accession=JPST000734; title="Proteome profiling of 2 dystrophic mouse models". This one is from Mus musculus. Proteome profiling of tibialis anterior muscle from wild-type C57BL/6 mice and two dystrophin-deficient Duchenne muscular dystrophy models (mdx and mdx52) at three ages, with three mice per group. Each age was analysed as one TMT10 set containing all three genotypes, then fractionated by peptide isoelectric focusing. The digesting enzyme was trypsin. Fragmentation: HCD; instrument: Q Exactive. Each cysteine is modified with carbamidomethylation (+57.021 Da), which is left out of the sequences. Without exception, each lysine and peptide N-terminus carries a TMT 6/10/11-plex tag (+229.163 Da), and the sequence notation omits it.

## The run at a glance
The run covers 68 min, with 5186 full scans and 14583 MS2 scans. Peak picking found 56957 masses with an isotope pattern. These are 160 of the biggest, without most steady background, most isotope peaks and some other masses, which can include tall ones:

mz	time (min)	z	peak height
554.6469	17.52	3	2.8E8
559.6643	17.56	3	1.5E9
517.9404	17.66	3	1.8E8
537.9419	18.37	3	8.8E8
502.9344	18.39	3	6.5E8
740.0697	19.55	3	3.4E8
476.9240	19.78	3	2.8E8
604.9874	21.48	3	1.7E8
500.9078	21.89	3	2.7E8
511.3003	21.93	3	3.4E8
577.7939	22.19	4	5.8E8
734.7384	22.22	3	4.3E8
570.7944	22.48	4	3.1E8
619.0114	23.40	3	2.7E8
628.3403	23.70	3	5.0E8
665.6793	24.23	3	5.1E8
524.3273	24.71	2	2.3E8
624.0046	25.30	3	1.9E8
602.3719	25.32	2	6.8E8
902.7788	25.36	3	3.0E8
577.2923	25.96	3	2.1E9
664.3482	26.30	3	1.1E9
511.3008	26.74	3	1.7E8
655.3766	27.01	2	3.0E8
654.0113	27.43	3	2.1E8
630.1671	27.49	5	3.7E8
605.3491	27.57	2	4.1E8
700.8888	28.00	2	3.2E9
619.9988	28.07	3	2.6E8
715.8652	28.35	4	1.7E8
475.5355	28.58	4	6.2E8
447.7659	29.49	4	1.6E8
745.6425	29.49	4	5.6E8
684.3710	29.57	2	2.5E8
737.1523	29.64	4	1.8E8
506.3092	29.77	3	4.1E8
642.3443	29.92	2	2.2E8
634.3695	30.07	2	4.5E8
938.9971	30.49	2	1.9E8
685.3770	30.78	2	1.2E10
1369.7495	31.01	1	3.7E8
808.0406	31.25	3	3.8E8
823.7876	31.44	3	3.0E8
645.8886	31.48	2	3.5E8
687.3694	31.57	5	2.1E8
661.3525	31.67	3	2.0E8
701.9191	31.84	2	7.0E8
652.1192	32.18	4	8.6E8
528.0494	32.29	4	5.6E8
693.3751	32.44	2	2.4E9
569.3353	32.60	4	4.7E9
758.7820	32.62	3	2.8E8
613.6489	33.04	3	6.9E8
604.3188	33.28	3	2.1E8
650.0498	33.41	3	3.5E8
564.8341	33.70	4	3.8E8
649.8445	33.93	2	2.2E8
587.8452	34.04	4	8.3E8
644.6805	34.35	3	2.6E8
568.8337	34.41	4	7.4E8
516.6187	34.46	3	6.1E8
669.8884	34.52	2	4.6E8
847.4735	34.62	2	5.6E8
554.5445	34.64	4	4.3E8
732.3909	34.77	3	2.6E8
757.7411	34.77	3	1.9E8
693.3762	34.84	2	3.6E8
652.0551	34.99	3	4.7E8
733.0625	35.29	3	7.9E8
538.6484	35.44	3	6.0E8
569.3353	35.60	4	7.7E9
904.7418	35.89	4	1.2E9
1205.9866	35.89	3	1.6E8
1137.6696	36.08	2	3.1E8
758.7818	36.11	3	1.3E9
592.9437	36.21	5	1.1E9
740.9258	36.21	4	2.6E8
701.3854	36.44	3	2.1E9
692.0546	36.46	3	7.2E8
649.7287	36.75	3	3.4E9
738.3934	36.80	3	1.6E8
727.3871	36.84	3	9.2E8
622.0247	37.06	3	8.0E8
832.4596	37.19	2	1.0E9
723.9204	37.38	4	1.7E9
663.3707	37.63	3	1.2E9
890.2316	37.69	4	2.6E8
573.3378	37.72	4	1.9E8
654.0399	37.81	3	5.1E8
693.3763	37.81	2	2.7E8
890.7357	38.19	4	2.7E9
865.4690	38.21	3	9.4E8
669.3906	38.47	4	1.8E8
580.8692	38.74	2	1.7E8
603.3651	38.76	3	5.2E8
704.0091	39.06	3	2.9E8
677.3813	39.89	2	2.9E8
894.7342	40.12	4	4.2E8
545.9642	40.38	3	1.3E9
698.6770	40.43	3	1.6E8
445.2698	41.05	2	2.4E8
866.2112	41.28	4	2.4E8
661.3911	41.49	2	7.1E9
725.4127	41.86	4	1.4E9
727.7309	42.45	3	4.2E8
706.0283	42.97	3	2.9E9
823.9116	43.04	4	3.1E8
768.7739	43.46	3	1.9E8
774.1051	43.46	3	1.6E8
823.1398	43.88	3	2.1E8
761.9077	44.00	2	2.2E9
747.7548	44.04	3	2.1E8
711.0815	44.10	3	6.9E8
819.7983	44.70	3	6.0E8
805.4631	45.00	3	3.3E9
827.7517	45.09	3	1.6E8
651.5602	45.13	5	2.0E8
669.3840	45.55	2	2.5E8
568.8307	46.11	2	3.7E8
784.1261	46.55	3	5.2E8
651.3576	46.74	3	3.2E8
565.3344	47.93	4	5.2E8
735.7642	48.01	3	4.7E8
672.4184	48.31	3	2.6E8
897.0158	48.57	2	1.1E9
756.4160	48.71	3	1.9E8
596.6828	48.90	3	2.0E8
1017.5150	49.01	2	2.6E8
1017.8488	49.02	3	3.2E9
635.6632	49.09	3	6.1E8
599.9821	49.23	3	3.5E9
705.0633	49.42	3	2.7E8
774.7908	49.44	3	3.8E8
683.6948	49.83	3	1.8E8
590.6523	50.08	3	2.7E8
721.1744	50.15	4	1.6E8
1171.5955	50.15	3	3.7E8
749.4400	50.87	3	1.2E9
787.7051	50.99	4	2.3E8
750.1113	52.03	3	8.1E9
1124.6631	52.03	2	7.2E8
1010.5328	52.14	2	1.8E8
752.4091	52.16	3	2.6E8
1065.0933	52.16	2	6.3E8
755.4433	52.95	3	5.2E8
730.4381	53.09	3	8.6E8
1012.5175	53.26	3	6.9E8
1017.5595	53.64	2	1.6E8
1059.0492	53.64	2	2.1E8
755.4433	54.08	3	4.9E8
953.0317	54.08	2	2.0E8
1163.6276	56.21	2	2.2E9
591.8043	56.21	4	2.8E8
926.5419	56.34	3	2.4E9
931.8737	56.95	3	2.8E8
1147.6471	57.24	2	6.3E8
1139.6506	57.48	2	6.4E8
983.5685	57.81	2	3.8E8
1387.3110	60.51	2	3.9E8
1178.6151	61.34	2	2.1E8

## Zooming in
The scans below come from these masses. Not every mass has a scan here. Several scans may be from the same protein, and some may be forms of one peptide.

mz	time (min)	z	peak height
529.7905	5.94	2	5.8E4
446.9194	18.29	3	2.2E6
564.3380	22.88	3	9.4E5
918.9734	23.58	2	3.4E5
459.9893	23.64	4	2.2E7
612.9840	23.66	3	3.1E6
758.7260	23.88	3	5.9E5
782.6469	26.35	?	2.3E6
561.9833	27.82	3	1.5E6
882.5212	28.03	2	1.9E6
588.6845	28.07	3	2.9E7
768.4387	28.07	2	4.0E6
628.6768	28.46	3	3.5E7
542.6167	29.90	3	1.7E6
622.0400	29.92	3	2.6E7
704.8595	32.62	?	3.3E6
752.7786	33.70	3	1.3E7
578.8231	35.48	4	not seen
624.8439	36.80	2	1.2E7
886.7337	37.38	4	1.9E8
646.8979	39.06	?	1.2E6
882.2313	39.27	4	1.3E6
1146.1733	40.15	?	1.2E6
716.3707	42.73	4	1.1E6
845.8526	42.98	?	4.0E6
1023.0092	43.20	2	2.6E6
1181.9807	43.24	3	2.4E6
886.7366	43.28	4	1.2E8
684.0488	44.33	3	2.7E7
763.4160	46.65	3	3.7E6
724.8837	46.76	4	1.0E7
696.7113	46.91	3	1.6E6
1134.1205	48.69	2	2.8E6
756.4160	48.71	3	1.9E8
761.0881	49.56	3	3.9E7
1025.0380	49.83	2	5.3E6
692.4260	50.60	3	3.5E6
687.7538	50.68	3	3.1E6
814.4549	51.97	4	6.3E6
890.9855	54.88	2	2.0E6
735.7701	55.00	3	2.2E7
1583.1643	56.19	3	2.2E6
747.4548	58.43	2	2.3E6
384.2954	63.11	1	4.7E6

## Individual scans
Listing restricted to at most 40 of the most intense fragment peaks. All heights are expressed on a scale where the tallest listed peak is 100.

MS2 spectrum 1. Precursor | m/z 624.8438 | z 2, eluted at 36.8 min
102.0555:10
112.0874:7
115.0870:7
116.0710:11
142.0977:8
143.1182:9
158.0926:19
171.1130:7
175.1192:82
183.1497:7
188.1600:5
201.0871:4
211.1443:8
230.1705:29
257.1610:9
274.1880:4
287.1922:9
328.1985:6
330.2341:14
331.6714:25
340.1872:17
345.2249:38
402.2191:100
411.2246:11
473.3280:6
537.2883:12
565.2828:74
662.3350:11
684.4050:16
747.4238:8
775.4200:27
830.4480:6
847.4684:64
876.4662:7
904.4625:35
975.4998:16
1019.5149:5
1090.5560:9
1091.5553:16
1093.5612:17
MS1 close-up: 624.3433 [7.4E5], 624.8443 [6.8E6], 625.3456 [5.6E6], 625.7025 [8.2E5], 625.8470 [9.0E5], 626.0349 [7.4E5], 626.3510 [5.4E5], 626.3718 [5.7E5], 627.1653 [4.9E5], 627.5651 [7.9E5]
Assigned peaks: 175.1192 is y1 | 274.1880 is y2 | 345.2249 is y3 | 684.4050 is y6 | 847.4684 is y7 | 287.1922 is b1 | 402.2191 is b2 | 565.2828 is b3 | 662.3350 is b4 | 775.4200 is b5 | 904.4625 is b6 | 975.4998 is b7 | 158.0926 is y1-NH3 | 257.1610 is y2-NH3 | 328.1985 is y3-NH3 | 830.4480 is y7-NH3 | 537.2883 is a3 | 747.4238 is a5 | 876.4662 is a6 | 143.1182 is int. AV-CO | 171.1130 is int. AV | 183.1497 is int. PL-CO | 201.0871 is int. EA | 211.1443 is int. PL | 340.1872 is int. PLE | 411.2246 is int. PLEA | 102.0555 is immonium E | 112.0874 is immonium R-NH3 | 230.1705 is intact tag
Proposed peptides:
1. GDYPLEAVR, almost certain, 99%
Source protein: Pyruvate kinase PKM (Pkm, P52480)

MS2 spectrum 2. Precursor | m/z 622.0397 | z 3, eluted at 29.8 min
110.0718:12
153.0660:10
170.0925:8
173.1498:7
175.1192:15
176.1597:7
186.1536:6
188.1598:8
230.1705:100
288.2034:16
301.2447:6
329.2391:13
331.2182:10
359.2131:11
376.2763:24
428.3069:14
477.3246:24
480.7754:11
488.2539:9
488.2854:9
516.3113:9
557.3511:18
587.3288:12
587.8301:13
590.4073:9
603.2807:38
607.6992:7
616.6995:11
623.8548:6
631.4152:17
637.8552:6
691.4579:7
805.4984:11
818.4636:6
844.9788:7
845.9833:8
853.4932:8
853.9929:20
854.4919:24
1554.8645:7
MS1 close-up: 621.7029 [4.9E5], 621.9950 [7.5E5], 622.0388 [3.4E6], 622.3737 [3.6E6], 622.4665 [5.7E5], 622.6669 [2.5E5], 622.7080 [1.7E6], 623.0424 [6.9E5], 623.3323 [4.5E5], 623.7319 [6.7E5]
Assigned peaks: 376.2763 is y1 | 477.3246 is y2 | 590.4073 is y3 | 691.4579 is y4 | 805.4984 is y5 | 631.4152 is y7++ | 359.2131 is b1 | 488.2539 is b2 | 603.2807 is b3 | 480.7754 is b4++ | 587.3288 is b6++ | 637.8552 is b7++ | 331.2182 is a1 | 230.1705 is intact tag | 587.8301 is b6++ 13C
Proposed peptides:
1. EEDKVNTLTK, almost certain, 99%
Source protein: Myosin-4 (Myh4, Q5SX39) (or a close relative)

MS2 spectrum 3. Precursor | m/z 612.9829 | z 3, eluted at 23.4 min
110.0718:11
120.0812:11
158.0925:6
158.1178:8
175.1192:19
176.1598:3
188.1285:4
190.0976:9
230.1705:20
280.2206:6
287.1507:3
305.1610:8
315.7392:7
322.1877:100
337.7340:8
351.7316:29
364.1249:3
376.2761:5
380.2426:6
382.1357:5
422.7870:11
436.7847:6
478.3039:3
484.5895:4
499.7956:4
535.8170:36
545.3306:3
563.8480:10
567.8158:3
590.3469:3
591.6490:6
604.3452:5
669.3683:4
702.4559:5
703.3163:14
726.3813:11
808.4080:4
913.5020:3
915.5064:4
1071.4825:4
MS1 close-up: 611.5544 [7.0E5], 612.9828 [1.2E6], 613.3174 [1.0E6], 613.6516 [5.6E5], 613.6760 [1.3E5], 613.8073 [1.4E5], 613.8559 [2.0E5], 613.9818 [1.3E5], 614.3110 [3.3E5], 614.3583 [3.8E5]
Assigned peaks: 175.1192 is y1 | 322.1877 is y2 | 703.3163 is y5 | 702.4559 is b2 | 351.7316 is b2++ | 380.2426 is b3++ | 436.7847 is b4++ | 567.8158 is b6++ | 158.0925 is y1-NH3 | 305.1610 is y2-NH3 | 1071.4825 is y9-CH4SO | 591.6490 is prec-CH4SO+++ | 364.1249 is int. DHE-H2O | 382.1357 is int. DHE | 110.0718 is immonium H | 120.0812 is immonium F | 230.1705 is intact tag
Proposed peptides:
1. KN[+0.9840]GLM[+15.9949]DHEDFR, almost certain, 99%
Source protein: Alpha-actinin-2 (Actn2, Q9JI91)

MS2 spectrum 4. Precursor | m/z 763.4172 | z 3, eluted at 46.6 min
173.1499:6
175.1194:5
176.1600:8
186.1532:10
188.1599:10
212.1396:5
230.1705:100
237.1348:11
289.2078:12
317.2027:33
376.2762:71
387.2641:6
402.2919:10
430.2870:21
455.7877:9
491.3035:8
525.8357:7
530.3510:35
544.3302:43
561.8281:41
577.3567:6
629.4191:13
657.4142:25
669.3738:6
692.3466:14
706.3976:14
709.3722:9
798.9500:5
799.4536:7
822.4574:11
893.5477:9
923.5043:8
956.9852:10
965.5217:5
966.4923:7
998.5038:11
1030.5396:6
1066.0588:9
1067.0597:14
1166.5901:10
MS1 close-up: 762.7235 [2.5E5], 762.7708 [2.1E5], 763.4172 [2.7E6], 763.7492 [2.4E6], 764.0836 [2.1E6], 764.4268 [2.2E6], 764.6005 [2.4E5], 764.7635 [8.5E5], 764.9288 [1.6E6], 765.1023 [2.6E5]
Assigned peaks: 376.2762 is y1 | 491.3035 is y2 | 709.3722 is y3 | 822.4574 is y4 | 923.5043 is y5 | 1166.5901 is y7 | 317.2027 is b1 | 430.2870 is b2 | 544.3302 is b3 | 657.4142 is b4 | 455.7877 is b6++ | 561.8281 is b8++ | 956.9852 is b14++ | 692.3466 is y3-NH3 | 893.5477 is b6-NH3 | 289.2078 is a1 | 402.2919 is a2 | 629.4191 is a4 | 230.1705 is intact tag
Proposed peptides:
1. SINLPRPDNETLW[+31.9898]DK, highly likely, 90%
Source protein: Phosphorylase b kinase regulatory subunit beta (Phkb, Q7TSH2)

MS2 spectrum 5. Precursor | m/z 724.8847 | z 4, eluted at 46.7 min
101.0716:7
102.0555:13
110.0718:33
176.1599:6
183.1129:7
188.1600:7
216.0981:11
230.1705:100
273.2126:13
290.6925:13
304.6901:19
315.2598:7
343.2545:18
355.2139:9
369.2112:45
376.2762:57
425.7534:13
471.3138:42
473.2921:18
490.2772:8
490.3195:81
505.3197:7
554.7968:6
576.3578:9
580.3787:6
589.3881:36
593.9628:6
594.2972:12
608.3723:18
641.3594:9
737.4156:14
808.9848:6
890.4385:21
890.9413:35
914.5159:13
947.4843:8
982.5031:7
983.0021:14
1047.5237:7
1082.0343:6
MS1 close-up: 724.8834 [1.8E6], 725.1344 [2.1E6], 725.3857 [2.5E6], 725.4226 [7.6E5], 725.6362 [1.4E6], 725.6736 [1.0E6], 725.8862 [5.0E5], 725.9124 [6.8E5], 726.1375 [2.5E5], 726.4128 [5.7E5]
Assigned peaks: 376.2762 is y1 | 490.3195 is y2 | 589.3881 is y3 | 343.2545 is b1 | 471.3138 is b2 | 608.3723 is b3 | 304.6901 is b3++ | 737.4156 is b4 | 369.2112 is b4++ | 425.7534 is b5++ | 490.2772 is b6++ | 554.7968 is b7++ | 890.4385 is b13++ | 593.9628 is b13+++ | 982.5031 is b15++ | 473.2921 is y2-NH3 | 1082.0343 is b17-NH3++ | 315.2598 is a1 | 580.3787 is a3 | 216.0981 is int. SQ | 101.0716 is immonium Q | 102.0555 is immonium E | 110.0718 is immonium H | 230.1705 is intact tag | 594.2972 is b13+++ 13C | 890.9413 is b13++ 13C | 983.0021 is b15++ 13C
Proposed peptides:
1. IQHELEEAEERADIAESQVNK, about even, 50%
2. LQHELEEAEERADIAESQVNK, about even, 50%
The I/L forms fit the peaks equally well.
Source protein: Myosin-4 (Myh4, Q5SX39) (or a close relative)

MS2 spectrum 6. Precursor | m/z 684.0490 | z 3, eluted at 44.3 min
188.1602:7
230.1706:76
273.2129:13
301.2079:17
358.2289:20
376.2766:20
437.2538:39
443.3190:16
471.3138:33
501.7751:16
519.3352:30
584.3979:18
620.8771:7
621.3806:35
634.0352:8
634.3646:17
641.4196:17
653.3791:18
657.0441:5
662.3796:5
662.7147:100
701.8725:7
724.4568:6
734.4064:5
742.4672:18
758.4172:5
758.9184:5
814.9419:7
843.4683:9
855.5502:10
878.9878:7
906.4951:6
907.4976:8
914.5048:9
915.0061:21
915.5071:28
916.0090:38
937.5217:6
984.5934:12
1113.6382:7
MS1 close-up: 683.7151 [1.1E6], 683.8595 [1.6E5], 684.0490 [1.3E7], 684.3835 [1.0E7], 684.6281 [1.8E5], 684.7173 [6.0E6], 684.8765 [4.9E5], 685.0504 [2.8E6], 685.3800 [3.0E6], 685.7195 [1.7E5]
Assigned peaks: 376.2766 is y1 | 519.3352 is y2 | 634.3646 is y3 | 301.2079 is b1 | 358.2289 is b2 | 471.3138 is b3 | 584.3979 is b4 | 641.4196 is b5 | 742.4672 is b6 | 855.5502 is b7 | 984.5934 is b8 | 1113.6382 is b9 | 724.4568 is b6-H2O | 273.2129 is a1 | 443.3190 is a3 | 662.7147 is prec-CH4SO+++ | 230.1706 is intact tag
Proposed peptides:
1. AGLLGTLEEM[+15.9949]RDE[+14.0157]K, highly likely, 90%
Source protein: Myosin-4 (Myh4, Q5SX39)

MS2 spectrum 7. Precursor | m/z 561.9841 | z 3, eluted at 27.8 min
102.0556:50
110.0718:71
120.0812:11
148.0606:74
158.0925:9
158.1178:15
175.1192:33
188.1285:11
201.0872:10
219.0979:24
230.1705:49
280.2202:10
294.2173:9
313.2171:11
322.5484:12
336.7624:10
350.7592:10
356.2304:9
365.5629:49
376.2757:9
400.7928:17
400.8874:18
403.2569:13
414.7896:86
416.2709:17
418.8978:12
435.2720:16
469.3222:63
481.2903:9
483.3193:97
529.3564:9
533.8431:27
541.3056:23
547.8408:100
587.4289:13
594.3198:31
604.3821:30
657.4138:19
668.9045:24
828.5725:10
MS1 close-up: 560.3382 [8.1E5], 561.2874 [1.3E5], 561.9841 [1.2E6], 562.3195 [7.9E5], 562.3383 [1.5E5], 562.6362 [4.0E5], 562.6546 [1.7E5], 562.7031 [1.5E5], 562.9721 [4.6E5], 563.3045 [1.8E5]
Assigned peaks: 148.0606 is y1 | 219.0979 is y2 | 587.4289 is b1 | 294.2173 is b1++ | 350.7592 is b2++ | 828.5725 is b3 | 414.7896 is b3++ | 483.3193 is b4++ | 547.8408 is b5++ | 604.3821 is b6++ | 668.9045 is b7++ | 201.0872 is y2-H2O | 102.0556 is immonium E | 110.0718 is immonium H | 230.1705 is intact tag
Proposed peptides:
1. KIQHELEEAE, about even, 50%
2. KLQHELEEAE, about even, 50%
The I/L forms fit the peaks equally well.
Source protein: Myosin-4 (Myh4, Q5SX39) (or a close relative)

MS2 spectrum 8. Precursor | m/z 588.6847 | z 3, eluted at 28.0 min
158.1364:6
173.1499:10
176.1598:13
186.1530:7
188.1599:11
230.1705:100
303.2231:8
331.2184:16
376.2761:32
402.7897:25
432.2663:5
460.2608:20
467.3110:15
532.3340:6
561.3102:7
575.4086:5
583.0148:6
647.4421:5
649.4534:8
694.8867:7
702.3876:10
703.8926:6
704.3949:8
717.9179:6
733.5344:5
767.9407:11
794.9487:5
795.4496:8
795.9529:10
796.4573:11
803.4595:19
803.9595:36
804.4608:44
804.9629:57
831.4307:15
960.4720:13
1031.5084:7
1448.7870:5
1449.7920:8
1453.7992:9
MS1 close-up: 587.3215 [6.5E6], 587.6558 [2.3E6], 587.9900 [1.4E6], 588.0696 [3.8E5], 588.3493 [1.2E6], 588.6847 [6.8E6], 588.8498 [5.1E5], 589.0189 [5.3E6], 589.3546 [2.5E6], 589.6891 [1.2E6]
Assigned peaks: 376.2761 is y1 | 733.5344 is y2 | 402.7897 is y3++ | 467.3110 is y4++ | 331.2184 is b1 | 460.2608 is b2 | 702.3876 is b4 | 831.4307 is b5 | 960.4720 is b6 | 1031.5084 is b7 | 694.8867 is b8++ | 303.2231 is a1 | 432.2663 is a2 | 561.3102 is a3 | 230.1705 is intact tag
Proposed peptides:
1. TEELEEAKK, almost certain, 99%
Source protein: Myosin-4 (Myh4, Q5SX39) (or a close relative)

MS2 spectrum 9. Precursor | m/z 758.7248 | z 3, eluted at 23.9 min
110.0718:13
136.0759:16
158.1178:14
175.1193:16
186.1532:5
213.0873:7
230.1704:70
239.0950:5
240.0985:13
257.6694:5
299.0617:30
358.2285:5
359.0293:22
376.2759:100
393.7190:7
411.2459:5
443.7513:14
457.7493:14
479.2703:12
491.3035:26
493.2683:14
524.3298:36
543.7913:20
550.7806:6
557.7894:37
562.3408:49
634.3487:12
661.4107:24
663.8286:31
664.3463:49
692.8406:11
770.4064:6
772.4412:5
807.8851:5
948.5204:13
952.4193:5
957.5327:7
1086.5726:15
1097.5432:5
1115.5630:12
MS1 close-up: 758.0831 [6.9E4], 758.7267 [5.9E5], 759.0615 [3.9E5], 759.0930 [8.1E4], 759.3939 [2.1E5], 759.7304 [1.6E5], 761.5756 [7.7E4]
Assigned peaks: 376.2759 is y1 | 491.3035 is y2 | 562.3408 is y3 | 661.4107 is y4 | 948.5204 is y7 | 358.2285 is b1 | 257.6694 is b2++ | 393.7190 is b4++ | 457.7493 is b5++ | 493.2683 is b6++ | 557.7894 is b7++ | 663.8286 is b9++ | 772.4412 is y5-H2O | 1097.5432 is b7-NH3 | 213.0873 is int. PD | 230.1704 is intact tag
Proposed peptides:
1. QRE[+14.0157]EQAEPDGTEVADK, about even, 45%
2. QREE[+14.0157]QAEPDGTEVADK, about even, 45%
These differ only in where the modification sits.
Source protein: Myosin-4 (Myh4, Q5SX39) (or a close relative)

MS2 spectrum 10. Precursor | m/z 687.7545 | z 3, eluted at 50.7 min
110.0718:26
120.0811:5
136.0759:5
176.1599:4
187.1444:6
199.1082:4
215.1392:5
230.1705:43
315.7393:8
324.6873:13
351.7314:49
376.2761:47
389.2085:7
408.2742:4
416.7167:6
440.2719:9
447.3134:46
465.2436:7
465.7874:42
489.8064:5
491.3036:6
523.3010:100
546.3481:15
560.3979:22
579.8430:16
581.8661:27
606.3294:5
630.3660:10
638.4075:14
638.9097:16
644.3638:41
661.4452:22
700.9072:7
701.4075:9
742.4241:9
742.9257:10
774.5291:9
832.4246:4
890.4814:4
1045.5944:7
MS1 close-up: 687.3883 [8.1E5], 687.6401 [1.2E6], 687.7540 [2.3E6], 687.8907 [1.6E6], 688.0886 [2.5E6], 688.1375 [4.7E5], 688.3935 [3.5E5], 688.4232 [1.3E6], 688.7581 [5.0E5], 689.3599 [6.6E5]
Assigned peaks: 376.2761 is y1 | 447.3134 is y2 | 560.3979 is y3 | 661.4452 is y4 | 774.5291 is y5 | 351.7314 is b2++ | 408.2742 is b3++ | 465.7874 is b4++ | 1045.5944 is b5 | 523.3010 is b5++ | 579.8430 is b6++ | 644.3638 is b7++ | 700.9072 is b8++ | 742.4241 is b9-H2O++ | 187.1444 is int. LT-CO | 215.1392 is int. LT | 230.1705 is intact tag | 701.4075 is b8++ 13C | 742.9257 is b9-H2O++ 13C
Proposed peptides:
1. KDIDDLELTLAK, almost certain, 99%
Source protein: Myosin-4 (Myh4, Q5SX39) (or a close relative)

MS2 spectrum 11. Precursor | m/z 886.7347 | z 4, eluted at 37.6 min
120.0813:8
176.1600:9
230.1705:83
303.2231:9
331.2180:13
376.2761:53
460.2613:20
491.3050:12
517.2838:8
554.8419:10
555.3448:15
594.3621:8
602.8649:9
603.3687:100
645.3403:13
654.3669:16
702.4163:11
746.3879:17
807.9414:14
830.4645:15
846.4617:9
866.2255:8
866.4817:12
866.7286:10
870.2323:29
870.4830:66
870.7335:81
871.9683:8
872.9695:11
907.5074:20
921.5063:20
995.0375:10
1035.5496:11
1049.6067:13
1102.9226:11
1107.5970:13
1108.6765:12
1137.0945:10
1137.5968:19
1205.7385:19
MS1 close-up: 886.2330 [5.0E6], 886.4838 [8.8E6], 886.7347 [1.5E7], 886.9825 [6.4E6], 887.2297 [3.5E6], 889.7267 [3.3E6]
Assigned peaks: 376.2761 is y1 | 491.3050 is y2 | 654.3669 is y3 | 1108.6765 is y5 | 554.8419 is y5++ | 1205.7385 is y6 | 603.3687 is y6++ | 331.2180 is b1 | 460.2613 is b2 | 517.2838 is b3 | 645.3403 is b5 | 746.3879 is b6 | 594.3621 is y6-H2O++ | 807.9414 is b12-H2O++ | 871.9683 is b13-H2O++ | 921.5063 is b14-H2O++ | 995.0375 is b15-H2O++ | 303.2231 is a1 | 830.4645 is int. PPKYD | 120.0813 is immonium F | 230.1705 is intact tag
Proposed peptides:
1. TEGGATVTVKDDQVFSMNPPKYDK, highly likely, 90%
Source protein: Myosin-4 (Myh4, Q5SX39)

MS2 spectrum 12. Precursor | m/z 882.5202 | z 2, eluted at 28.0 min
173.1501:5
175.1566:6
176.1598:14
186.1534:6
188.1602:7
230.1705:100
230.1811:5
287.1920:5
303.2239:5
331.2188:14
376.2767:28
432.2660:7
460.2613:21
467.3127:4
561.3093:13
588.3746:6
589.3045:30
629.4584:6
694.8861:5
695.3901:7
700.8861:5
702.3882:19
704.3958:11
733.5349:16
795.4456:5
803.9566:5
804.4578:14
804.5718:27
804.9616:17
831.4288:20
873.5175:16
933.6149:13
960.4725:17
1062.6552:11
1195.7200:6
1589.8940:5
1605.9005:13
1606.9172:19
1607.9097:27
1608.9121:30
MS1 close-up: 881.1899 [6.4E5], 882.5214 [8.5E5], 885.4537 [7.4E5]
The same neutral mass as scan 8, in a different charge state and at about the same time. Recurring here: that scan's b2, b4, b5, b6, b8++, y1, y2 and y4++.
Assigned peaks: 376.2767 is y1 | 733.5349 is y2 | 804.5718 is y3 | 933.6149 is y4 | 467.3127 is y4++ | 1062.6552 is y5 | 588.3746 is y6++ | 331.2188 is b1 | 460.2613 is b2 | 589.3045 is b3 | 702.3882 is b4 | 831.4288 is b5 | 960.4725 is b6 | 694.8861 is b8++ | 303.2239 is a1 | 432.2660 is a2 | 561.3093 is a3 | 873.5175 is prec-H2O++ | 230.1705 is intact tag | 695.3901 is b8++ 13C
Proposed peptides:
1. TEELEEAKK, almost certain, 99%
Source protein: Myosin-4 (Myh4, Q5SX39) (or a close relative)

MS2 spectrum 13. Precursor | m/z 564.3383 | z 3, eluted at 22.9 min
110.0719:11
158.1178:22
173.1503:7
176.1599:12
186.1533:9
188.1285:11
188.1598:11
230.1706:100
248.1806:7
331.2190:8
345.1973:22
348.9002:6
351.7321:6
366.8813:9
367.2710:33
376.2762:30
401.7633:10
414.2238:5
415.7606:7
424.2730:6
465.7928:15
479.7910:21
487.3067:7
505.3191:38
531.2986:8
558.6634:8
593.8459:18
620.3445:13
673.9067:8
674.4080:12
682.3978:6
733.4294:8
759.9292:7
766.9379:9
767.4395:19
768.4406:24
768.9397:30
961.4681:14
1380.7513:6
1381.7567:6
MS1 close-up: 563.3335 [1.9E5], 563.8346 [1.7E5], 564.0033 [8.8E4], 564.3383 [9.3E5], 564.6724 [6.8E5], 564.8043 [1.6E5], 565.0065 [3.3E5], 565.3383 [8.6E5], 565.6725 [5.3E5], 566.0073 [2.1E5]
Assigned peaks: 376.2762 is y1 | 505.3191 is y2 | 620.3445 is y3 | 733.4294 is y4 | 673.9067 is y7++ | 345.1973 is b1 | 351.7321 is b2++ | 415.7606 is b3++ | 479.7910 is b4++ | 593.8459 is b6++ | 487.3067 is y2-H2O | 558.6634 is prec-NH3+++ | 230.1706 is intact tag | 674.4080 is y7++ 13C
Proposed peptides:
1. DKQQLDEK, almost certain, 99%
Source protein: Myosin-4 (Myh4, Q5SX39) (or a close relative)

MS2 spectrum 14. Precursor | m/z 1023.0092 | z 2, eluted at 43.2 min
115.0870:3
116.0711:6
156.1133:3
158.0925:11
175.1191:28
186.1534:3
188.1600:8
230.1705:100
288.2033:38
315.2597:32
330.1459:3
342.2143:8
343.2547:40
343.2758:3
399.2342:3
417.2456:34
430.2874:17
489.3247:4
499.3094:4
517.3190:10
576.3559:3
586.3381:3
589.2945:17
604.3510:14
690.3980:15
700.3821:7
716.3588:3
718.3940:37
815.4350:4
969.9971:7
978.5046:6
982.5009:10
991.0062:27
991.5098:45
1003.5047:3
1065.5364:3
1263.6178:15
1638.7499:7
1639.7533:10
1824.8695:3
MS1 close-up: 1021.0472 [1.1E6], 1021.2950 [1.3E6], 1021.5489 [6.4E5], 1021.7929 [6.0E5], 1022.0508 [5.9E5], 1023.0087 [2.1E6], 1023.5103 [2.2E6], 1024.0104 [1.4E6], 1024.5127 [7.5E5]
Assigned peaks: 175.1191 is y1 | 288.2033 is y2 | 417.2456 is y3 | 343.2547 is b1 | 430.2874 is b2 | 517.3190 is b3 | 604.3510 is b4 | 718.3940 is b5 | 978.5046 is b7 | 1065.5364 is b8 | 158.0925 is y1-NH3 | 399.2342 is y3-H2O | 716.3588 is y6-CH4SO | 1003.5047 is y9-CH4SO | 1263.6178 is y11-CH4SO | 499.3094 is b3-H2O | 586.3381 is b4-H2O | 700.3821 is b5-H2O | 315.2597 is a1 | 489.3247 is a3 | 576.3559 is a4 | 690.3980 is a5 | 991.0062 is prec-CH4SO++ | 230.1705 is intact tag | 991.5098 is prec-CH4SO++ 13C
Proposed peptides:
1. ISSSNPYSTVTM[+15.9949]DELR, almost certain, 99%
Source protein: Alpha-actinin-2 (Actn2, Q9JI91)

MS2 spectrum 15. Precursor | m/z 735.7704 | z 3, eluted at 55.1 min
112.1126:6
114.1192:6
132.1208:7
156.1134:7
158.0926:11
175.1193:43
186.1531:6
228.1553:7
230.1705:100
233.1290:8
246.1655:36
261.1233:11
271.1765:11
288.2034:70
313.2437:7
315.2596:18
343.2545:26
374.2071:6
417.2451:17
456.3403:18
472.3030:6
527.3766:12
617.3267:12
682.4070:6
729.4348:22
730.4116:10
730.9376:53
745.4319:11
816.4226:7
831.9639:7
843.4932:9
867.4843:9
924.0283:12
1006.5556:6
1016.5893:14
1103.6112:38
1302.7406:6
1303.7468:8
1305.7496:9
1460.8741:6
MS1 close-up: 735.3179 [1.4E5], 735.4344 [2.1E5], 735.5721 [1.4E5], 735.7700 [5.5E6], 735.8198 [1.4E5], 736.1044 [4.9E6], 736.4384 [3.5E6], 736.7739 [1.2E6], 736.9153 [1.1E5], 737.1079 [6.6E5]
Assigned peaks: no ion series assigned
Proposed peptides: no confident match

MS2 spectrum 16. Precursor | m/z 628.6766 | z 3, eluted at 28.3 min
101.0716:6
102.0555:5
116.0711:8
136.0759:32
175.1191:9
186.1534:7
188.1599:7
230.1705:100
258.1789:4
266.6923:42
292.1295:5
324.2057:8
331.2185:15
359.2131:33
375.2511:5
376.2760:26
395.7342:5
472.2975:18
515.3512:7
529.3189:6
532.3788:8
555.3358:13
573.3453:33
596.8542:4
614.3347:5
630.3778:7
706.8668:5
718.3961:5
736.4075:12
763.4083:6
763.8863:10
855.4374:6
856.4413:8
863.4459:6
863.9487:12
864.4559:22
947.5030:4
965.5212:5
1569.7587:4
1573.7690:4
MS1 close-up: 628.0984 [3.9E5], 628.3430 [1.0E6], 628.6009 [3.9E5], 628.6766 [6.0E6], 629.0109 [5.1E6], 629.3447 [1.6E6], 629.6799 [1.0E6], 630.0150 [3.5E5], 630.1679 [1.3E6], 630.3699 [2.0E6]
Assigned peaks: 376.2760 is y1 | 532.3788 is y2 | 266.6923 is y2++ | 324.2057 is y3++ | 395.7342 is y4++ | 706.8668 is y9++ | 763.4083 is y10++ | 359.2131 is b1 | 472.2975 is b2 | 573.3453 is b3 | 736.4075 is b4 | 965.5212 is b6 | 515.3512 is y2-NH3 | 258.1789 is y2-NH3++ | 630.3778 is y3-NH3 | 555.3358 is b3-H2O | 718.3961 is b4-H2O | 947.5030 is b6-H2O | 331.2185 is a1 | 292.1295 is int. YQ | 101.0716 is immonium Q | 102.0555 is immonium E | 136.0759 is immonium Y | 230.1705 is intact tag
Proposed peptides:
1. ELTYQTEE[+14.0157]DRK, more likely than not, 80%
2. ELTYQTE[+14.0157]EDRK, less likely, 5%
These differ only in where the modification sits.
Source protein: Myosin-4 (Myh4, Q5SX39) (or a close relative)

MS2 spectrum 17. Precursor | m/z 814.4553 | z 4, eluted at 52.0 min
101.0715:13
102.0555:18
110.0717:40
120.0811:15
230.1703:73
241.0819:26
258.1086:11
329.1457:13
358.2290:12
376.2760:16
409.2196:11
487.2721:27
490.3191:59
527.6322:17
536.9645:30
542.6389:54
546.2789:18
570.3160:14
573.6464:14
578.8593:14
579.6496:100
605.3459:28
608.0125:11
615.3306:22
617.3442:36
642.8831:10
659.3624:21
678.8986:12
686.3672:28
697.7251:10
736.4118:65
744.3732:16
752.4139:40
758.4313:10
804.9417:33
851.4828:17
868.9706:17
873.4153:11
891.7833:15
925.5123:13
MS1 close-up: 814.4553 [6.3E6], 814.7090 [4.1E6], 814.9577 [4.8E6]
Assigned peaks: 376.2760 is y1 | 490.3191 is y2 | 605.3459 is y3 | 752.4139 is y4 | 851.4828 is y5 | 686.3672 is b4 | 578.8593 is b6++ | 678.8986 is b8++ | 736.4118 is b9++ | 804.9417 is b10++ | 536.9645 is b10+++ | 868.9706 is b11++ | 579.6496 is b11+++ | 925.5123 is b12++ | 617.3442 is b12+++ | 697.7251 is b14+++ | 258.1086 is int. QE | 329.1457 is int. QEA | 101.0715 is immonium Q | 102.0555 is immonium E | 110.0717 is immonium H | 120.0811 is immonium F | 230.1703 is intact tag
Proposed peptides:
1. NNIDKLE[+14.0157]GDHQLIQEALVFDNK, highly likely, 85%
Source protein: Alpha-actinin-2 (Actn2, Q9JI91)

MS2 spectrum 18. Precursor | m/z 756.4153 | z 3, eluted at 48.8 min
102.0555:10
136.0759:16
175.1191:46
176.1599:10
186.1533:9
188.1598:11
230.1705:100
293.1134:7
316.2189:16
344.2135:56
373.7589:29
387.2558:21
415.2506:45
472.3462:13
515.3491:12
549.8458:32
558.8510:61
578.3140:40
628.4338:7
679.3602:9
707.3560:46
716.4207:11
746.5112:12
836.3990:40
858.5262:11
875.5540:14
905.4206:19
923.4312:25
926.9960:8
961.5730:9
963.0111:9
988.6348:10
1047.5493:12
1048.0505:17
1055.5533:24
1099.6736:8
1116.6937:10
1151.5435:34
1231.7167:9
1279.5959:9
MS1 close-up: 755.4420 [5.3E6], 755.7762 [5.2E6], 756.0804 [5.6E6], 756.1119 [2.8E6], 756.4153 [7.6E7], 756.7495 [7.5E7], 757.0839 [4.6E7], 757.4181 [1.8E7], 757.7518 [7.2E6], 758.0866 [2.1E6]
Assigned peaks: 175.1191 is y1 | 746.5112 is y4 | 373.7589 is y4++ | 875.5540 is y5 | 988.6348 is y6 | 1116.6937 is y7 | 558.8510 is y7++ | 1231.7167 is y8 | 716.4207 is y10++ | 926.9960 is y13++ | 344.2135 is b1 | 415.2506 is b2 | 578.3140 is b3 | 707.3560 is b4 | 836.3990 is b5 | 923.4312 is b6 | 1151.5435 is b8 | 1279.5959 is b9 | 515.3491 is y2-NH3 | 628.4338 is y3-NH3 | 858.5262 is y5-NH3 | 1099.6736 is y7-NH3 | 549.8458 is y7-H2O++ | 905.4206 is b6-H2O | 316.2189 is a1 | 387.2558 is a2 | 679.3602 is a4 | 293.1134 is int. YE | 102.0555 is immonium E | 136.0759 is immonium Y | 230.1705 is intact tag
Proposed peptides:
1. NAYEESLDQLETLKR, almost certain, 99%
Source protein: Myosin-4 (Myh4, Q5SX39) (or a close relative)

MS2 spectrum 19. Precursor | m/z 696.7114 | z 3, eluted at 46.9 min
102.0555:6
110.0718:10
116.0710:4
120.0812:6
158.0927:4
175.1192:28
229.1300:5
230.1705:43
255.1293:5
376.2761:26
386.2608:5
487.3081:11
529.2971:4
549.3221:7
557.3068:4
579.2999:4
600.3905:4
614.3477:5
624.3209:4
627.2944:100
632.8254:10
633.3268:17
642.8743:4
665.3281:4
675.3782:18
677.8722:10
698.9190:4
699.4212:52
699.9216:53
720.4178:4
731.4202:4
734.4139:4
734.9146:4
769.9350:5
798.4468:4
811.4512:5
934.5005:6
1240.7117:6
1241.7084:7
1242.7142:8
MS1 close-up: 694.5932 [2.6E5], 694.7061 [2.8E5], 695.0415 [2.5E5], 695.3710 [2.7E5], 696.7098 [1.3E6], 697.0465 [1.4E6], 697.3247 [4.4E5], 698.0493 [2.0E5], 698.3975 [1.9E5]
Assigned peaks: 175.1192 is y1 | 731.4202 is y10++ | 627.2944 is b4 | 549.3221 is b6++ | 677.8722 is b8++ | 734.4139 is b9++ | 769.9350 is b10++ | 158.0927 is y1-NH3 | 557.3068 is y5-CH4SO | 798.4468 is y7-CH4SO | 699.4212 is y10-CH4SO++ | 675.3782 is prec-CH4SO+++ | 600.3905 is int. LKE | 102.0555 is immonium E | 230.1705 is intact tag | 699.9216 is y10-CH4SO++ 13C | 734.9146 is b9++ 13C
Proposed peptides:
1. GQD[-18.0106]DLKEQLAM[+15.9949]VER, less likely, 20%
2. GQDD[-18.0106]LKEQLAM[+15.9949]VER, less likely, 20%
These differ only in where the modification sits.
Source protein: Myosin-4 (Myh4, Q5SX39), if the peptide is right

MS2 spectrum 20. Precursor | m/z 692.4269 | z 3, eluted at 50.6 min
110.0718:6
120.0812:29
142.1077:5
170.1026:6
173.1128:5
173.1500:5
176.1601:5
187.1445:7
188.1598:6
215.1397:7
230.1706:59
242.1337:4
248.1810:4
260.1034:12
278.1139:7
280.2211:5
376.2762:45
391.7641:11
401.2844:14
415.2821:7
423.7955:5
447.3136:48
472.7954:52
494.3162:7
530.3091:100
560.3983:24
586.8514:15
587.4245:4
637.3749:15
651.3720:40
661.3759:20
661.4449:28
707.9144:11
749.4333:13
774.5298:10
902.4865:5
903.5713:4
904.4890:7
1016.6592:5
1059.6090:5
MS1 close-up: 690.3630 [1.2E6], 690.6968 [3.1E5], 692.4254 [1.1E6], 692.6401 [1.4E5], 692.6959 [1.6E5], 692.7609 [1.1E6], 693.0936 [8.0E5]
Assigned peaks: no ion series assigned
Proposed peptides: no reliable match

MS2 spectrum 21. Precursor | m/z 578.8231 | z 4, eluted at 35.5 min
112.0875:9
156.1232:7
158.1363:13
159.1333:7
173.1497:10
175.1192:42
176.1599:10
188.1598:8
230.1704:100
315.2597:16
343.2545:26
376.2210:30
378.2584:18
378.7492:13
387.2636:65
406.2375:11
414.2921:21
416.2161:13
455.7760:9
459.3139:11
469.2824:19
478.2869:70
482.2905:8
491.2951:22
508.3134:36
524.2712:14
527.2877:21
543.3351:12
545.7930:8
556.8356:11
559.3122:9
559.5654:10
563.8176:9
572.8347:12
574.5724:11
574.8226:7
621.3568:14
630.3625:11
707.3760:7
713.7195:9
Assigned peaks: 175.1192 is y1 | 387.2636 is y4++ | 343.2545 is b1 | 414.2921 is b2 | 543.3351 is b3 | 508.3134 is b5++ | 572.8347 is b6++ | 378.7492 is y4-NH3++ | 315.2597 is a1 | 574.5724 is prec-NH3++++ | 112.0875 is immonium R-NH3 | 230.1704 is intact tag | 574.8226 is prec-NH3++++ 13C
Proposed peptides:
1. IAEKDEEIDQLKR + a calcium ion in place of two protons (+37.947 Da) (site open), highly likely, 90%
Source protein: Myosin-4 (Myh4, Q5SX39) (or a close relative)

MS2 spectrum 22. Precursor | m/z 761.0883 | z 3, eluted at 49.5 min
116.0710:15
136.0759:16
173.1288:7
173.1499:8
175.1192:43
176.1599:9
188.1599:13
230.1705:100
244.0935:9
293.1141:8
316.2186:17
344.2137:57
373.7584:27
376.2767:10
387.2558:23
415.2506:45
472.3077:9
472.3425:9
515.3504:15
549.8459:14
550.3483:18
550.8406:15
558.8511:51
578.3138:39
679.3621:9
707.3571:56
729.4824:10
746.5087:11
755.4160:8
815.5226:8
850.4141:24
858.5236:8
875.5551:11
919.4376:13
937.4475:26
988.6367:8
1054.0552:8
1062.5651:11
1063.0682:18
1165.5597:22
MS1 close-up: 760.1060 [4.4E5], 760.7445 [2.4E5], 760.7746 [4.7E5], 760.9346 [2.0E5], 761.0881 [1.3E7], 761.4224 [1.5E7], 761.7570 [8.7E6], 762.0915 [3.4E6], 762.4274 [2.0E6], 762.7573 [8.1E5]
Relative to scan 18, this peptide measures about 14.02 Da heavier. Recurring here: scan 18's b3, b4, y1, y4, y4++, y5, y6 and y7++. Moved by the same mass: that scan's b5 to 850.4141, b6 to 937.4475, b8 to 1165.5597.
Assigned peaks: 175.1192 is y1 | 746.5087 is y4 | 373.7584 is y4++ | 875.5551 is y5 | 988.6367 is y6 | 558.8511 is y7++ | 344.2137 is b1 | 415.2506 is b2 | 578.3138 is b3 | 707.3571 is b4 | 850.4141 is b5 | 937.4475 is b6 | 1165.5597 is b8 | 515.3504 is y2-NH3 | 729.4824 is y4-NH3 | 858.5236 is y5-NH3 | 549.8459 is y7-H2O++ | 919.4376 is b6-H2O | 316.2186 is a1 | 387.2558 is a2 | 679.3621 is a4 | 755.4160 is prec-NH3+++ | 244.0935 is int. DQ | 293.1141 is int. YE | 136.0759 is immonium Y | 230.1705 is intact tag | 550.3483 is y7-H2O++ 13C
Proposed peptides:
1. NAYEE[+14.0157]SLDQLETLKR, highly likely, 90%
Source protein: Myosin-4 (Myh4, Q5SX39) (or a close relative)

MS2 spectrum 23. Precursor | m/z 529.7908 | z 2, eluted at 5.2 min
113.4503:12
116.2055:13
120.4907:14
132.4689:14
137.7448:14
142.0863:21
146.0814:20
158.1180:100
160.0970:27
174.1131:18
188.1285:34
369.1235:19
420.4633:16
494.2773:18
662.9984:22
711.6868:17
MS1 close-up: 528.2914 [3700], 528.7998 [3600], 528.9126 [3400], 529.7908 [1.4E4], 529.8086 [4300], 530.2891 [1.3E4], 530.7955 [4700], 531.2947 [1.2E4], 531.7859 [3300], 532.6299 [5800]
Assigned peaks: no ion series assigned
Proposed peptides: not identified

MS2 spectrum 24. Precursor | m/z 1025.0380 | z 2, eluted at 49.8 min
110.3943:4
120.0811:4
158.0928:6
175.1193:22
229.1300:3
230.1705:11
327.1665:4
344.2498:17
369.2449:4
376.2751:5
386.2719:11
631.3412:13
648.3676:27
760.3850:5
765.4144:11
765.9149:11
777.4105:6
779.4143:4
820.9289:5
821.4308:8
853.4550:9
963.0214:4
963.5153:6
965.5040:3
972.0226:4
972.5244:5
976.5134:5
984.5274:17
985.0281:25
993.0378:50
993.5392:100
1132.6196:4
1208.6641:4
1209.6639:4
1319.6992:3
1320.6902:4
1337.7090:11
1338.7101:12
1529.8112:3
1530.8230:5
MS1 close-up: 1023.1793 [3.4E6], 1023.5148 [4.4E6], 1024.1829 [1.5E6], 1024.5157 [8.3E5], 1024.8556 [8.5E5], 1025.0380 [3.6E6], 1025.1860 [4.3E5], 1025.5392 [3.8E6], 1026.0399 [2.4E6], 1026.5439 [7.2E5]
Assigned peaks: 175.1193 is y1 | 386.2719 is b1 | 648.3676 is b3 | 777.4105 is b4 | 1132.6196 is b7 | 779.4143 is b12++ | 158.0928 is y1-NH3 | 229.1300 is y2-NH3 | 853.4550 is y9-CH4SO | 1208.6641 is y12-CH4SO | 1337.7090 is y13-CH4SO | 631.3412 is b3-NH3 | 760.3850 is b4-NH3 | 993.0378 is prec-CH4SO++ | 120.0811 is immonium F | 230.1705 is intact tag | 993.5392 is prec-CH4SO++ 13C | 1209.6639 is y12-CH4SO 13C | 1338.7101 is y13-CH4SO 13C
Proposed peptides:
1. RFDEILEASD[-18.0106]GIM[+15.9949]VAR, less likely, 30%
2. RFDEILEAS[-18.0106]DGIM[+15.9949]VAR, less likely, 10%
These differ only in where the modification sits.
Source protein: Pyruvate kinase PKM (Pkm, P52480), if the peptide is right

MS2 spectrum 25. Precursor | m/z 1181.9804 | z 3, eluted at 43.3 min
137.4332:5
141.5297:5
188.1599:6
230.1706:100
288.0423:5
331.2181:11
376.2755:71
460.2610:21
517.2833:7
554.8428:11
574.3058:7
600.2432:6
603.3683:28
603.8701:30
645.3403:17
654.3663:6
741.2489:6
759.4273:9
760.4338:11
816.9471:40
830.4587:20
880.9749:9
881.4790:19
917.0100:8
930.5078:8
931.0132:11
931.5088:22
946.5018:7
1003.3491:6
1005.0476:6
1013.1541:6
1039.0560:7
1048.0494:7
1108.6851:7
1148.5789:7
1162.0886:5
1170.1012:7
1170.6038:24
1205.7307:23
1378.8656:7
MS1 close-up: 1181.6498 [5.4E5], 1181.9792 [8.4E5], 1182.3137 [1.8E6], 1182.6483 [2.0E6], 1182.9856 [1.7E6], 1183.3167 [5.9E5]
The same neutral mass as scan 11, at another charge, but 6 min later. Recurring here: that scan's b3, b5, y1, y3, y5, y5++, y6 and y6++.
Assigned peaks: 376.2755 is y1 | 654.3663 is y3 | 1108.6851 is y5 | 554.8428 is y5++ | 1205.7307 is y6 | 603.3683 is y6++ | 331.2181 is b1 | 460.2610 is b2 | 517.2833 is b3 | 574.3058 is b4 | 645.3403 is b5 | 946.5018 is b8 | 759.4273 is b11++ | 816.9471 is b12++ | 880.9749 is b13++ | 930.5078 is b14++ | 1170.1012 is b18++ | 1039.0560 is b16-NH3++ | 830.4587 is int. PPKYD | 230.1706 is intact tag | 603.8701 is y6++ 13C | 931.0132 is b14++ 13C | 931.5088 is b14++ 13C2
Proposed peptides:
1. TEGGATVTVKDDQVFSMNPPKYDK, almost certain, 99%
Source protein: Myosin-4 (Myh4, Q5SX39)

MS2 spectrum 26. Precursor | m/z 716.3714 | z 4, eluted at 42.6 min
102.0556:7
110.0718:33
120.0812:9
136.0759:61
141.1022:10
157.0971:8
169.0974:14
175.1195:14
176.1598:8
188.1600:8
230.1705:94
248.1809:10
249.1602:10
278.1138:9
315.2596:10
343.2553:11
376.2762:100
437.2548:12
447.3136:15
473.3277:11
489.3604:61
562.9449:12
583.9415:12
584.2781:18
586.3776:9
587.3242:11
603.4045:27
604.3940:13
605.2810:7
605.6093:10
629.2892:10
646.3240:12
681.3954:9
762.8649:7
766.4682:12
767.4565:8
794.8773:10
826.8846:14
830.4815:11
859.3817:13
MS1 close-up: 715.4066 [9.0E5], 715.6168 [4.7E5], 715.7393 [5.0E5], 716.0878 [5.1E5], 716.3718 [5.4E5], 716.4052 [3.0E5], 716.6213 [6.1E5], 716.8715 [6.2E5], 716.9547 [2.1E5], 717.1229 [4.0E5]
Assigned peaks: 376.2762 is y1 | 489.3604 is y2 | 603.4045 is y3 | 766.4682 is y4 | 343.2553 is b1 | 587.3242 is b3 | 605.2810 is b13+++ | 586.3776 is y3-NH3 | 315.2596 is a1 | 141.1022 is int. PA-CO | 169.0974 is int. PA | 278.1138 is int. YN | 102.0556 is immonium E | 110.0718 is immonium H | 136.0759 is immonium Y | 230.1705 is intact tag
Proposed peptides:
1. IEDM[+15.9949]AM[+31.9898]MTHLHEPAVLYNLK, less likely, 15%
2. IEDM[+15.9949]AMM[+31.9898]THLHEPAVLYNLK, less likely, 15%
3. IEDMAM[+31.9898]M[+15.9949]THLHEPAVLYNLK, less likely, 5%
These differ only in where the modification sits.
Source protein: Myosin-4 (Myh4, Q5SX39) (or a close relative), if the peptide is right

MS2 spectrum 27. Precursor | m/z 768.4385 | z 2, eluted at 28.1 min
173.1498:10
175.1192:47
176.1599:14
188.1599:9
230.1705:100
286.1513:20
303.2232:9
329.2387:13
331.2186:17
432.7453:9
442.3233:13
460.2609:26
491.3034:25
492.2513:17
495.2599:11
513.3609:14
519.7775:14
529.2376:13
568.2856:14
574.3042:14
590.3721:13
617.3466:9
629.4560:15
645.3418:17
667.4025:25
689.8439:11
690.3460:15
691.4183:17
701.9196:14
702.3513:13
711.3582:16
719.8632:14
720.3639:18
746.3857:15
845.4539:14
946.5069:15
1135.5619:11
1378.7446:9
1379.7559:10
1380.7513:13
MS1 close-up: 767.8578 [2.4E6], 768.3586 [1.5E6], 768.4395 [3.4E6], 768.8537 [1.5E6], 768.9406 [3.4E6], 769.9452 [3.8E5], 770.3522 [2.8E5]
Relative to scan 11, this peptide measures about 2008.05 Da lighter. Shared peaks include that scan's b1, b2, b5 and b6.
Assigned peaks: 491.3034 is y2 | 590.3721 is y3 | 691.4183 is y4 | 331.2186 is b1 | 460.2609 is b2 | 574.3042 is b4 | 645.3418 is b5 | 746.3857 is b6 | 845.4539 is b7 | 946.5069 is b8 | 701.9196 is b10++ | 303.2232 is a1 | 617.3466 is a5 | 230.1705 is intact tag
Proposed peptides:
1. TEGGATVTVKD, almost certain, 99%
Source protein: Myosin-4 (Myh4, Q5SX39)

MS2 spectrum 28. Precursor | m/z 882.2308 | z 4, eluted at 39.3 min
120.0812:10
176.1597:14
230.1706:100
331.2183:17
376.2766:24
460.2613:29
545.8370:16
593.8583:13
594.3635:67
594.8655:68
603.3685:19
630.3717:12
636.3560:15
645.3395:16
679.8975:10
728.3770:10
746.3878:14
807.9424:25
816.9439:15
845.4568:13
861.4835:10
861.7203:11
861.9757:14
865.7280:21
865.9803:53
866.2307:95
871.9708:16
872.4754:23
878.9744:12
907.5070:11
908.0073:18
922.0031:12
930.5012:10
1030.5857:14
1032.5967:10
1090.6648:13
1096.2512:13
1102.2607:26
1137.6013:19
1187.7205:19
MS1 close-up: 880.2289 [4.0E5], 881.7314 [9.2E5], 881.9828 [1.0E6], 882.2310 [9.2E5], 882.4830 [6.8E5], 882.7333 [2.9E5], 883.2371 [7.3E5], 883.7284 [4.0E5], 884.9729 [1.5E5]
Assigned peaks: 376.2766 is y1 | 636.3560 is y3 | 1090.6648 is y5 | 545.8370 is y5++ | 1187.7205 is y6 | 594.3635 is y6++ | 331.2183 is b1 | 460.2613 is b2 | 645.3395 is b5 | 746.3878 is b6 | 845.4568 is b7 | 816.9439 is b12++ | 930.5012 is b14++ | 728.3770 is b6-H2O | 807.9424 is b12-H2O++ | 871.9708 is b13-H2O++ | 922.0031 is b14-NH3++ | 120.0812 is immonium F | 230.1706 is intact tag | 594.8655 is y6++ 13C | 872.4754 is b13-H2O++ 13C
Proposed peptides:
1. TEGGATVTVKDDQVFSMNPPKYD[-18.0106]K, about even, 40%
Source protein: Myosin-4 (Myh4, Q5SX39), if the peptide is right

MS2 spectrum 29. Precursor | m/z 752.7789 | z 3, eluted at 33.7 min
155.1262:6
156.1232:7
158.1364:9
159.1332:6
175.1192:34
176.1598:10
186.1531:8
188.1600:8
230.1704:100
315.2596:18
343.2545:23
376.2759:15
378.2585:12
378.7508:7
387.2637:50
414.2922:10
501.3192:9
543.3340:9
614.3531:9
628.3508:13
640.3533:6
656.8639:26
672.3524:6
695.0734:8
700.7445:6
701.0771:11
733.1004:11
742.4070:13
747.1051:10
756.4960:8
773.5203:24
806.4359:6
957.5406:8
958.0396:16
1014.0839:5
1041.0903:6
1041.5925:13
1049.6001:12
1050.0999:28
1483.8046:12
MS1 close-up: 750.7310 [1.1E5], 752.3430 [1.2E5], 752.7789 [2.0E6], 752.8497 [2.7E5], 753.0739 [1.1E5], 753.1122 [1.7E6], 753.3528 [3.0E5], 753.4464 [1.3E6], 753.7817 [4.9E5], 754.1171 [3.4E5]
Compared with scan 21, the neutral mass is about 55.95 Da lighter. Shared peaks include that scan's b1, b2, b3, y1 and y4++.
Assigned peaks: 175.1192 is y1 | 773.5203 is y4 | 387.2637 is y4++ | 501.3192 is y6++ | 957.5406 is y12++ | 343.2545 is b1 | 414.2922 is b2 | 543.3340 is b3 | 628.3508 is b7++ | 1483.8046 is b9 | 742.4070 is b9++ | 806.4359 is b10++ | 756.4960 is y4-NH3 | 378.7508 is y4-NH3++ | 315.2596 is a1 | 747.1051 is prec-NH3+++ | 230.1704 is intact tag | 958.0396 is y12++ 13C
Proposed peptides:
1. IAEKD[-18.0106]EEIDQLKR, more likely than not, 65%
2. IAEKDE[-18.0106]EIDQLKR, less likely, 10%
3. IAEKDEE[-18.0106]IDQLKR, less likely, 10%
These differ only in where the modification sits.
Source protein: Myosin-4 (Myh4, Q5SX39) (or a close relative)

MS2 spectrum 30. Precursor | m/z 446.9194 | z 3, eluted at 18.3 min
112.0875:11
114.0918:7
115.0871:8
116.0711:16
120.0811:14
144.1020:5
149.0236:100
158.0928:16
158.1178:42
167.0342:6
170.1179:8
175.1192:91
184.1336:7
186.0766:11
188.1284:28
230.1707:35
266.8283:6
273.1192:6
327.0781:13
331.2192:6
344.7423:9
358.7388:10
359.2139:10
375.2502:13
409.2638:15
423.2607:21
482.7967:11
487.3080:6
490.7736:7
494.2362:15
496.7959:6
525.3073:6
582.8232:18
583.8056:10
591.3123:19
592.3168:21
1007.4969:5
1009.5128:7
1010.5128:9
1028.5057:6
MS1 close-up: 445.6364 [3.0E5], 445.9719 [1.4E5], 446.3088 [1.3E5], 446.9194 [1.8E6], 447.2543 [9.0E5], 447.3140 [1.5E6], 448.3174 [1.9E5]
Assigned peaks: 175.1192 is y1 | 494.2362 is y4 | 490.7736 is y6++ | 359.2139 is b1 | 358.7388 is b2++ | 423.2607 is b3++ | 496.7959 is b4++ | 525.3073 is b5++ | 582.8232 is b6++ | 158.0928 is y1-NH3 | 273.1192 is y2-NH3 | 331.2192 is a1 | 112.0875 is immonium R-NH3 | 120.0811 is immonium F | 230.1707 is intact tag
Proposed peptides:
1. EKEFGDR, almost certain, 99%
Source protein: Peroxiredoxin-like 2A (Prxl2a, Q9CYH2)

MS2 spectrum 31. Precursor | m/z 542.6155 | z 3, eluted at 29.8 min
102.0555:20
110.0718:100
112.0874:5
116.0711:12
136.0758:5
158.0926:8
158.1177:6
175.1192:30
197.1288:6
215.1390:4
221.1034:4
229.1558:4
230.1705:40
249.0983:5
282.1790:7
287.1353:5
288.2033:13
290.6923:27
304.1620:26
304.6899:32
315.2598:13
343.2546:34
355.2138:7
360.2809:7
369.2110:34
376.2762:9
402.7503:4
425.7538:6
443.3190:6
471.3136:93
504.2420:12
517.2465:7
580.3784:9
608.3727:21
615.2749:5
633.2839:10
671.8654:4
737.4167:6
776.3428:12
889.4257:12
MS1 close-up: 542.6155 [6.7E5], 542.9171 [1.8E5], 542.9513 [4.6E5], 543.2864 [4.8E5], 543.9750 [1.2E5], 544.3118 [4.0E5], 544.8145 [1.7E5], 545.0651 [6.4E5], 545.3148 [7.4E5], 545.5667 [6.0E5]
Assigned peaks: 175.1192 is y1 | 304.1620 is y2 | 504.2420 is y4 | 633.2839 is y5 | 776.3428 is y6 | 889.4257 is y7 | 343.2546 is b1 | 471.3136 is b2 | 608.3727 is b3 | 304.6899 is b3++ | 737.4167 is b4 | 369.2110 is b4++ | 425.7538 is b5++ | 158.0926 is y1-NH3 | 287.1353 is y2-NH3 | 615.2749 is y5-H2O | 315.2598 is a1 | 443.3190 is a2 | 580.3784 is a3 | 102.0555 is immonium E | 110.0718 is immonium H | 112.0874 is immonium R-NH3 | 230.1705 is intact tag
Proposed peptides:
1. IQHELE[+14.0157]EAEER, about even, 45%
2. LQHELE[+14.0157]EAEER, about even, 45%
The I/L forms fit the peaks equally well.
Source protein: Myosin-4 (Myh4, Q5SX39) (or a close relative)

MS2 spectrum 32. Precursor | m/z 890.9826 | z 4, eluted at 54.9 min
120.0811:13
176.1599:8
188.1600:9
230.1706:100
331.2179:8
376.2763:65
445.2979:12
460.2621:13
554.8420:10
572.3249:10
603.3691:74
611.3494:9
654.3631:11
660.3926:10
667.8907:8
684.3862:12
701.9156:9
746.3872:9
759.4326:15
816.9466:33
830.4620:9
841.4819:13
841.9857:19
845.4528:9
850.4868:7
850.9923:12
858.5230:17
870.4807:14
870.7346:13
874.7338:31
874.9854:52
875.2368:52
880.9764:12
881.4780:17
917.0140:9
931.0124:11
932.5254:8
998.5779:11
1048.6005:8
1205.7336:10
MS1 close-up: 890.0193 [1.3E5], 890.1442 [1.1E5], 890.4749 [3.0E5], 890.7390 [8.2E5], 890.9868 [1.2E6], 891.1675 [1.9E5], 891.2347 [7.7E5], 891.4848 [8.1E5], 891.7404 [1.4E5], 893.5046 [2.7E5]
Assigned peaks: 376.2763 is y1 | 654.3631 is y3 | 554.8420 is y5++ | 1205.7336 is y6 | 603.3691 is y6++ | 660.3926 is y7++ | 331.2179 is b1 | 460.2621 is b2 | 746.3872 is b6 | 845.4528 is b7 | 701.9156 is b10++ | 759.4326 is b11++ | 816.9466 is b12++ | 881.4780 is b13++ | 931.0124 is b14++ | 874.9854 is prec-CH4SO++++ | 830.4620 is int. PPKYD | 120.0811 is immonium F | 230.1706 is intact tag | 875.2368 is prec-CH4SO++++ 13C
Proposed peptides:
1. TEGGATVTVKDDQ[+0.9840]VFSM[+15.9949]NPPKYDK, less likely, 35%
2. TEGGATVTVKDDQVFSM[+15.9949]N[+0.9840]PPKYDK, less likely, 30%
3. TEGGATVTVKDDQVFSM[+15.9949]NPPKYDK with an M+1 precursor, less likely, 30%
Source protein: Myosin-4 (Myh4, Q5SX39)

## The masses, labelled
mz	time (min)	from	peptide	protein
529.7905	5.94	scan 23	unlabelled	-
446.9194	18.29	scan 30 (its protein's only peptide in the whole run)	EKEFGDR	Prxl2a (rests on one peptide)
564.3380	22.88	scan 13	DKQQLDEK	Myh4 (or a close relative)
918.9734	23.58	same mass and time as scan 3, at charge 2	KN[+0.9840]GLM[+15.9949]DHEDFR	Actn2
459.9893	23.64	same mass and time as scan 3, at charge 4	KN[+0.9840]GLM[+15.9949]DHEDFR	Actn2
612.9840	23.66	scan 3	KN[+0.9840]GLM[+15.9949]DHEDFR	Actn2
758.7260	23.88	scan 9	QRE[+14.0157]EQAEPDGTEVADK (site uncertain)	Myh4 (or a close relative)
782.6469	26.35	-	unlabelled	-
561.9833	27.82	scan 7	KIQHELEEAE (I or L uncertain)	Myh4 (or a close relative)
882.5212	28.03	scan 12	TEELEEAKK	Myh4 (or a close relative)
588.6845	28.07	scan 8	TEELEEAKK	Myh4 (or a close relative)
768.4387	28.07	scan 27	TEGGATVTVKD	Myh4
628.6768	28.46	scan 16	ELTYQTEE[+14.0157]DRK (site uncertain)	Myh4 (or a close relative)
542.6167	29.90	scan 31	IQHELE[+14.0157]EAEER (I or L uncertain)	Myh4 (or a close relative)
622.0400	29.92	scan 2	EEDKVNTLTK	Myh4 (or a close relative)
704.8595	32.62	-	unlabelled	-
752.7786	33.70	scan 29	IAEKD[-18.0106]EEIDQLKR (site uncertain)	Myh4 (or a close relative)
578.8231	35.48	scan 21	IAEKDEEIDQLKR + a calcium ion in place of two protons (+37.947 Da) (site open)	Myh4 (or a close relative)
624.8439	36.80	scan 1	GDYPLEAVR	Pkm
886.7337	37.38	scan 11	TEGGATVTVKDDQVFSMNPPKYDK	Myh4
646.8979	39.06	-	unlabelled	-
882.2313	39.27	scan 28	TEGGATVTVKDDQVFSMNPPKYD[-18.0106]K (only a guess)	Myh4, if the peptide is right
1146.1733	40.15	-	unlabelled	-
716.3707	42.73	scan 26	IEDM[+15.9949]AM[+31.9898]MTHLHEPAVLYNLK (only a guess)	Myh4 (or a close relative), if the peptide is right
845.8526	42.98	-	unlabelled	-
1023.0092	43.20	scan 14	ISSSNPYSTVTM[+15.9949]DELR	Actn2
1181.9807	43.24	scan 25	TEGGATVTVKDDQVFSMNPPKYDK	Myh4
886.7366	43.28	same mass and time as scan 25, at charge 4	TEGGATVTVKDDQVFSMNPPKYDK	Myh4
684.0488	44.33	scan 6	AGLLGTLEEM[+15.9949]RDE[+14.0157]K	Myh4
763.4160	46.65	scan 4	SINLPRPDNETLW[+31.9898]DK	Phkb
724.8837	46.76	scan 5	IQHELEEAEERADIAESQVNK (I or L uncertain)	Myh4 (or a close relative)
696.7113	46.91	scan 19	GQD[-18.0106]DLKEQLAM[+15.9949]VER (only a guess)	Myh4, if the peptide is right
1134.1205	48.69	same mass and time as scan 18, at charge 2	NAYEESLDQLETLKR	Myh4 (or a close relative)
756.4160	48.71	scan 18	NAYEESLDQLETLKR	Myh4 (or a close relative)
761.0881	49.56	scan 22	NAYEE[+14.0157]SLDQLETLKR	Myh4 (or a close relative)
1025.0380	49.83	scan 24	RFDEILEASD[-18.0106]GIM[+15.9949]VAR (only a guess)	Pkm, if the peptide is right
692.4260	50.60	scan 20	unlabelled	-
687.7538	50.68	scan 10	KDIDDLELTLAK	Myh4 (or a close relative)
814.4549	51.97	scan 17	NNIDKLE[+14.0157]GDHQLIQEALVFDNK	Actn2
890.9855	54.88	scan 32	TEGGATVTVKDDQ[+0.9840]VFSM[+15.9949]NPPKYDK (modification uncertain)	Myh4
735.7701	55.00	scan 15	unlabelled	-
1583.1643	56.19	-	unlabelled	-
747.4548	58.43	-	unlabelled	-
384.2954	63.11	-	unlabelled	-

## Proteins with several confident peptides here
- Scans 2, 5, 6, 7, 8, 9, 10, 11, 12, 13, 16, 18, 21, 22, 25, 27, 29, 31 and 32: 14 peptides of Myosin-4 (Myh4, Q5SX39). These scans cover residues 64-87, 371-386, 771-784, 956-967, 1017-1026, 1076-1083, 1387-1395, 1490-1504, 1580-1592, 1853-1863 and 1902-1923 of its 1939 residues. 11 of the peptides could also come from a close relative. Scans 19, 26 and 28 may belong here too.
- Scans 3, 14 and 17: 3 peptides of Alpha-actinin-2 (Actn2, Q9JI91). These scans cover residues 593-608, 690-711 and 769-779 of its 894 residues.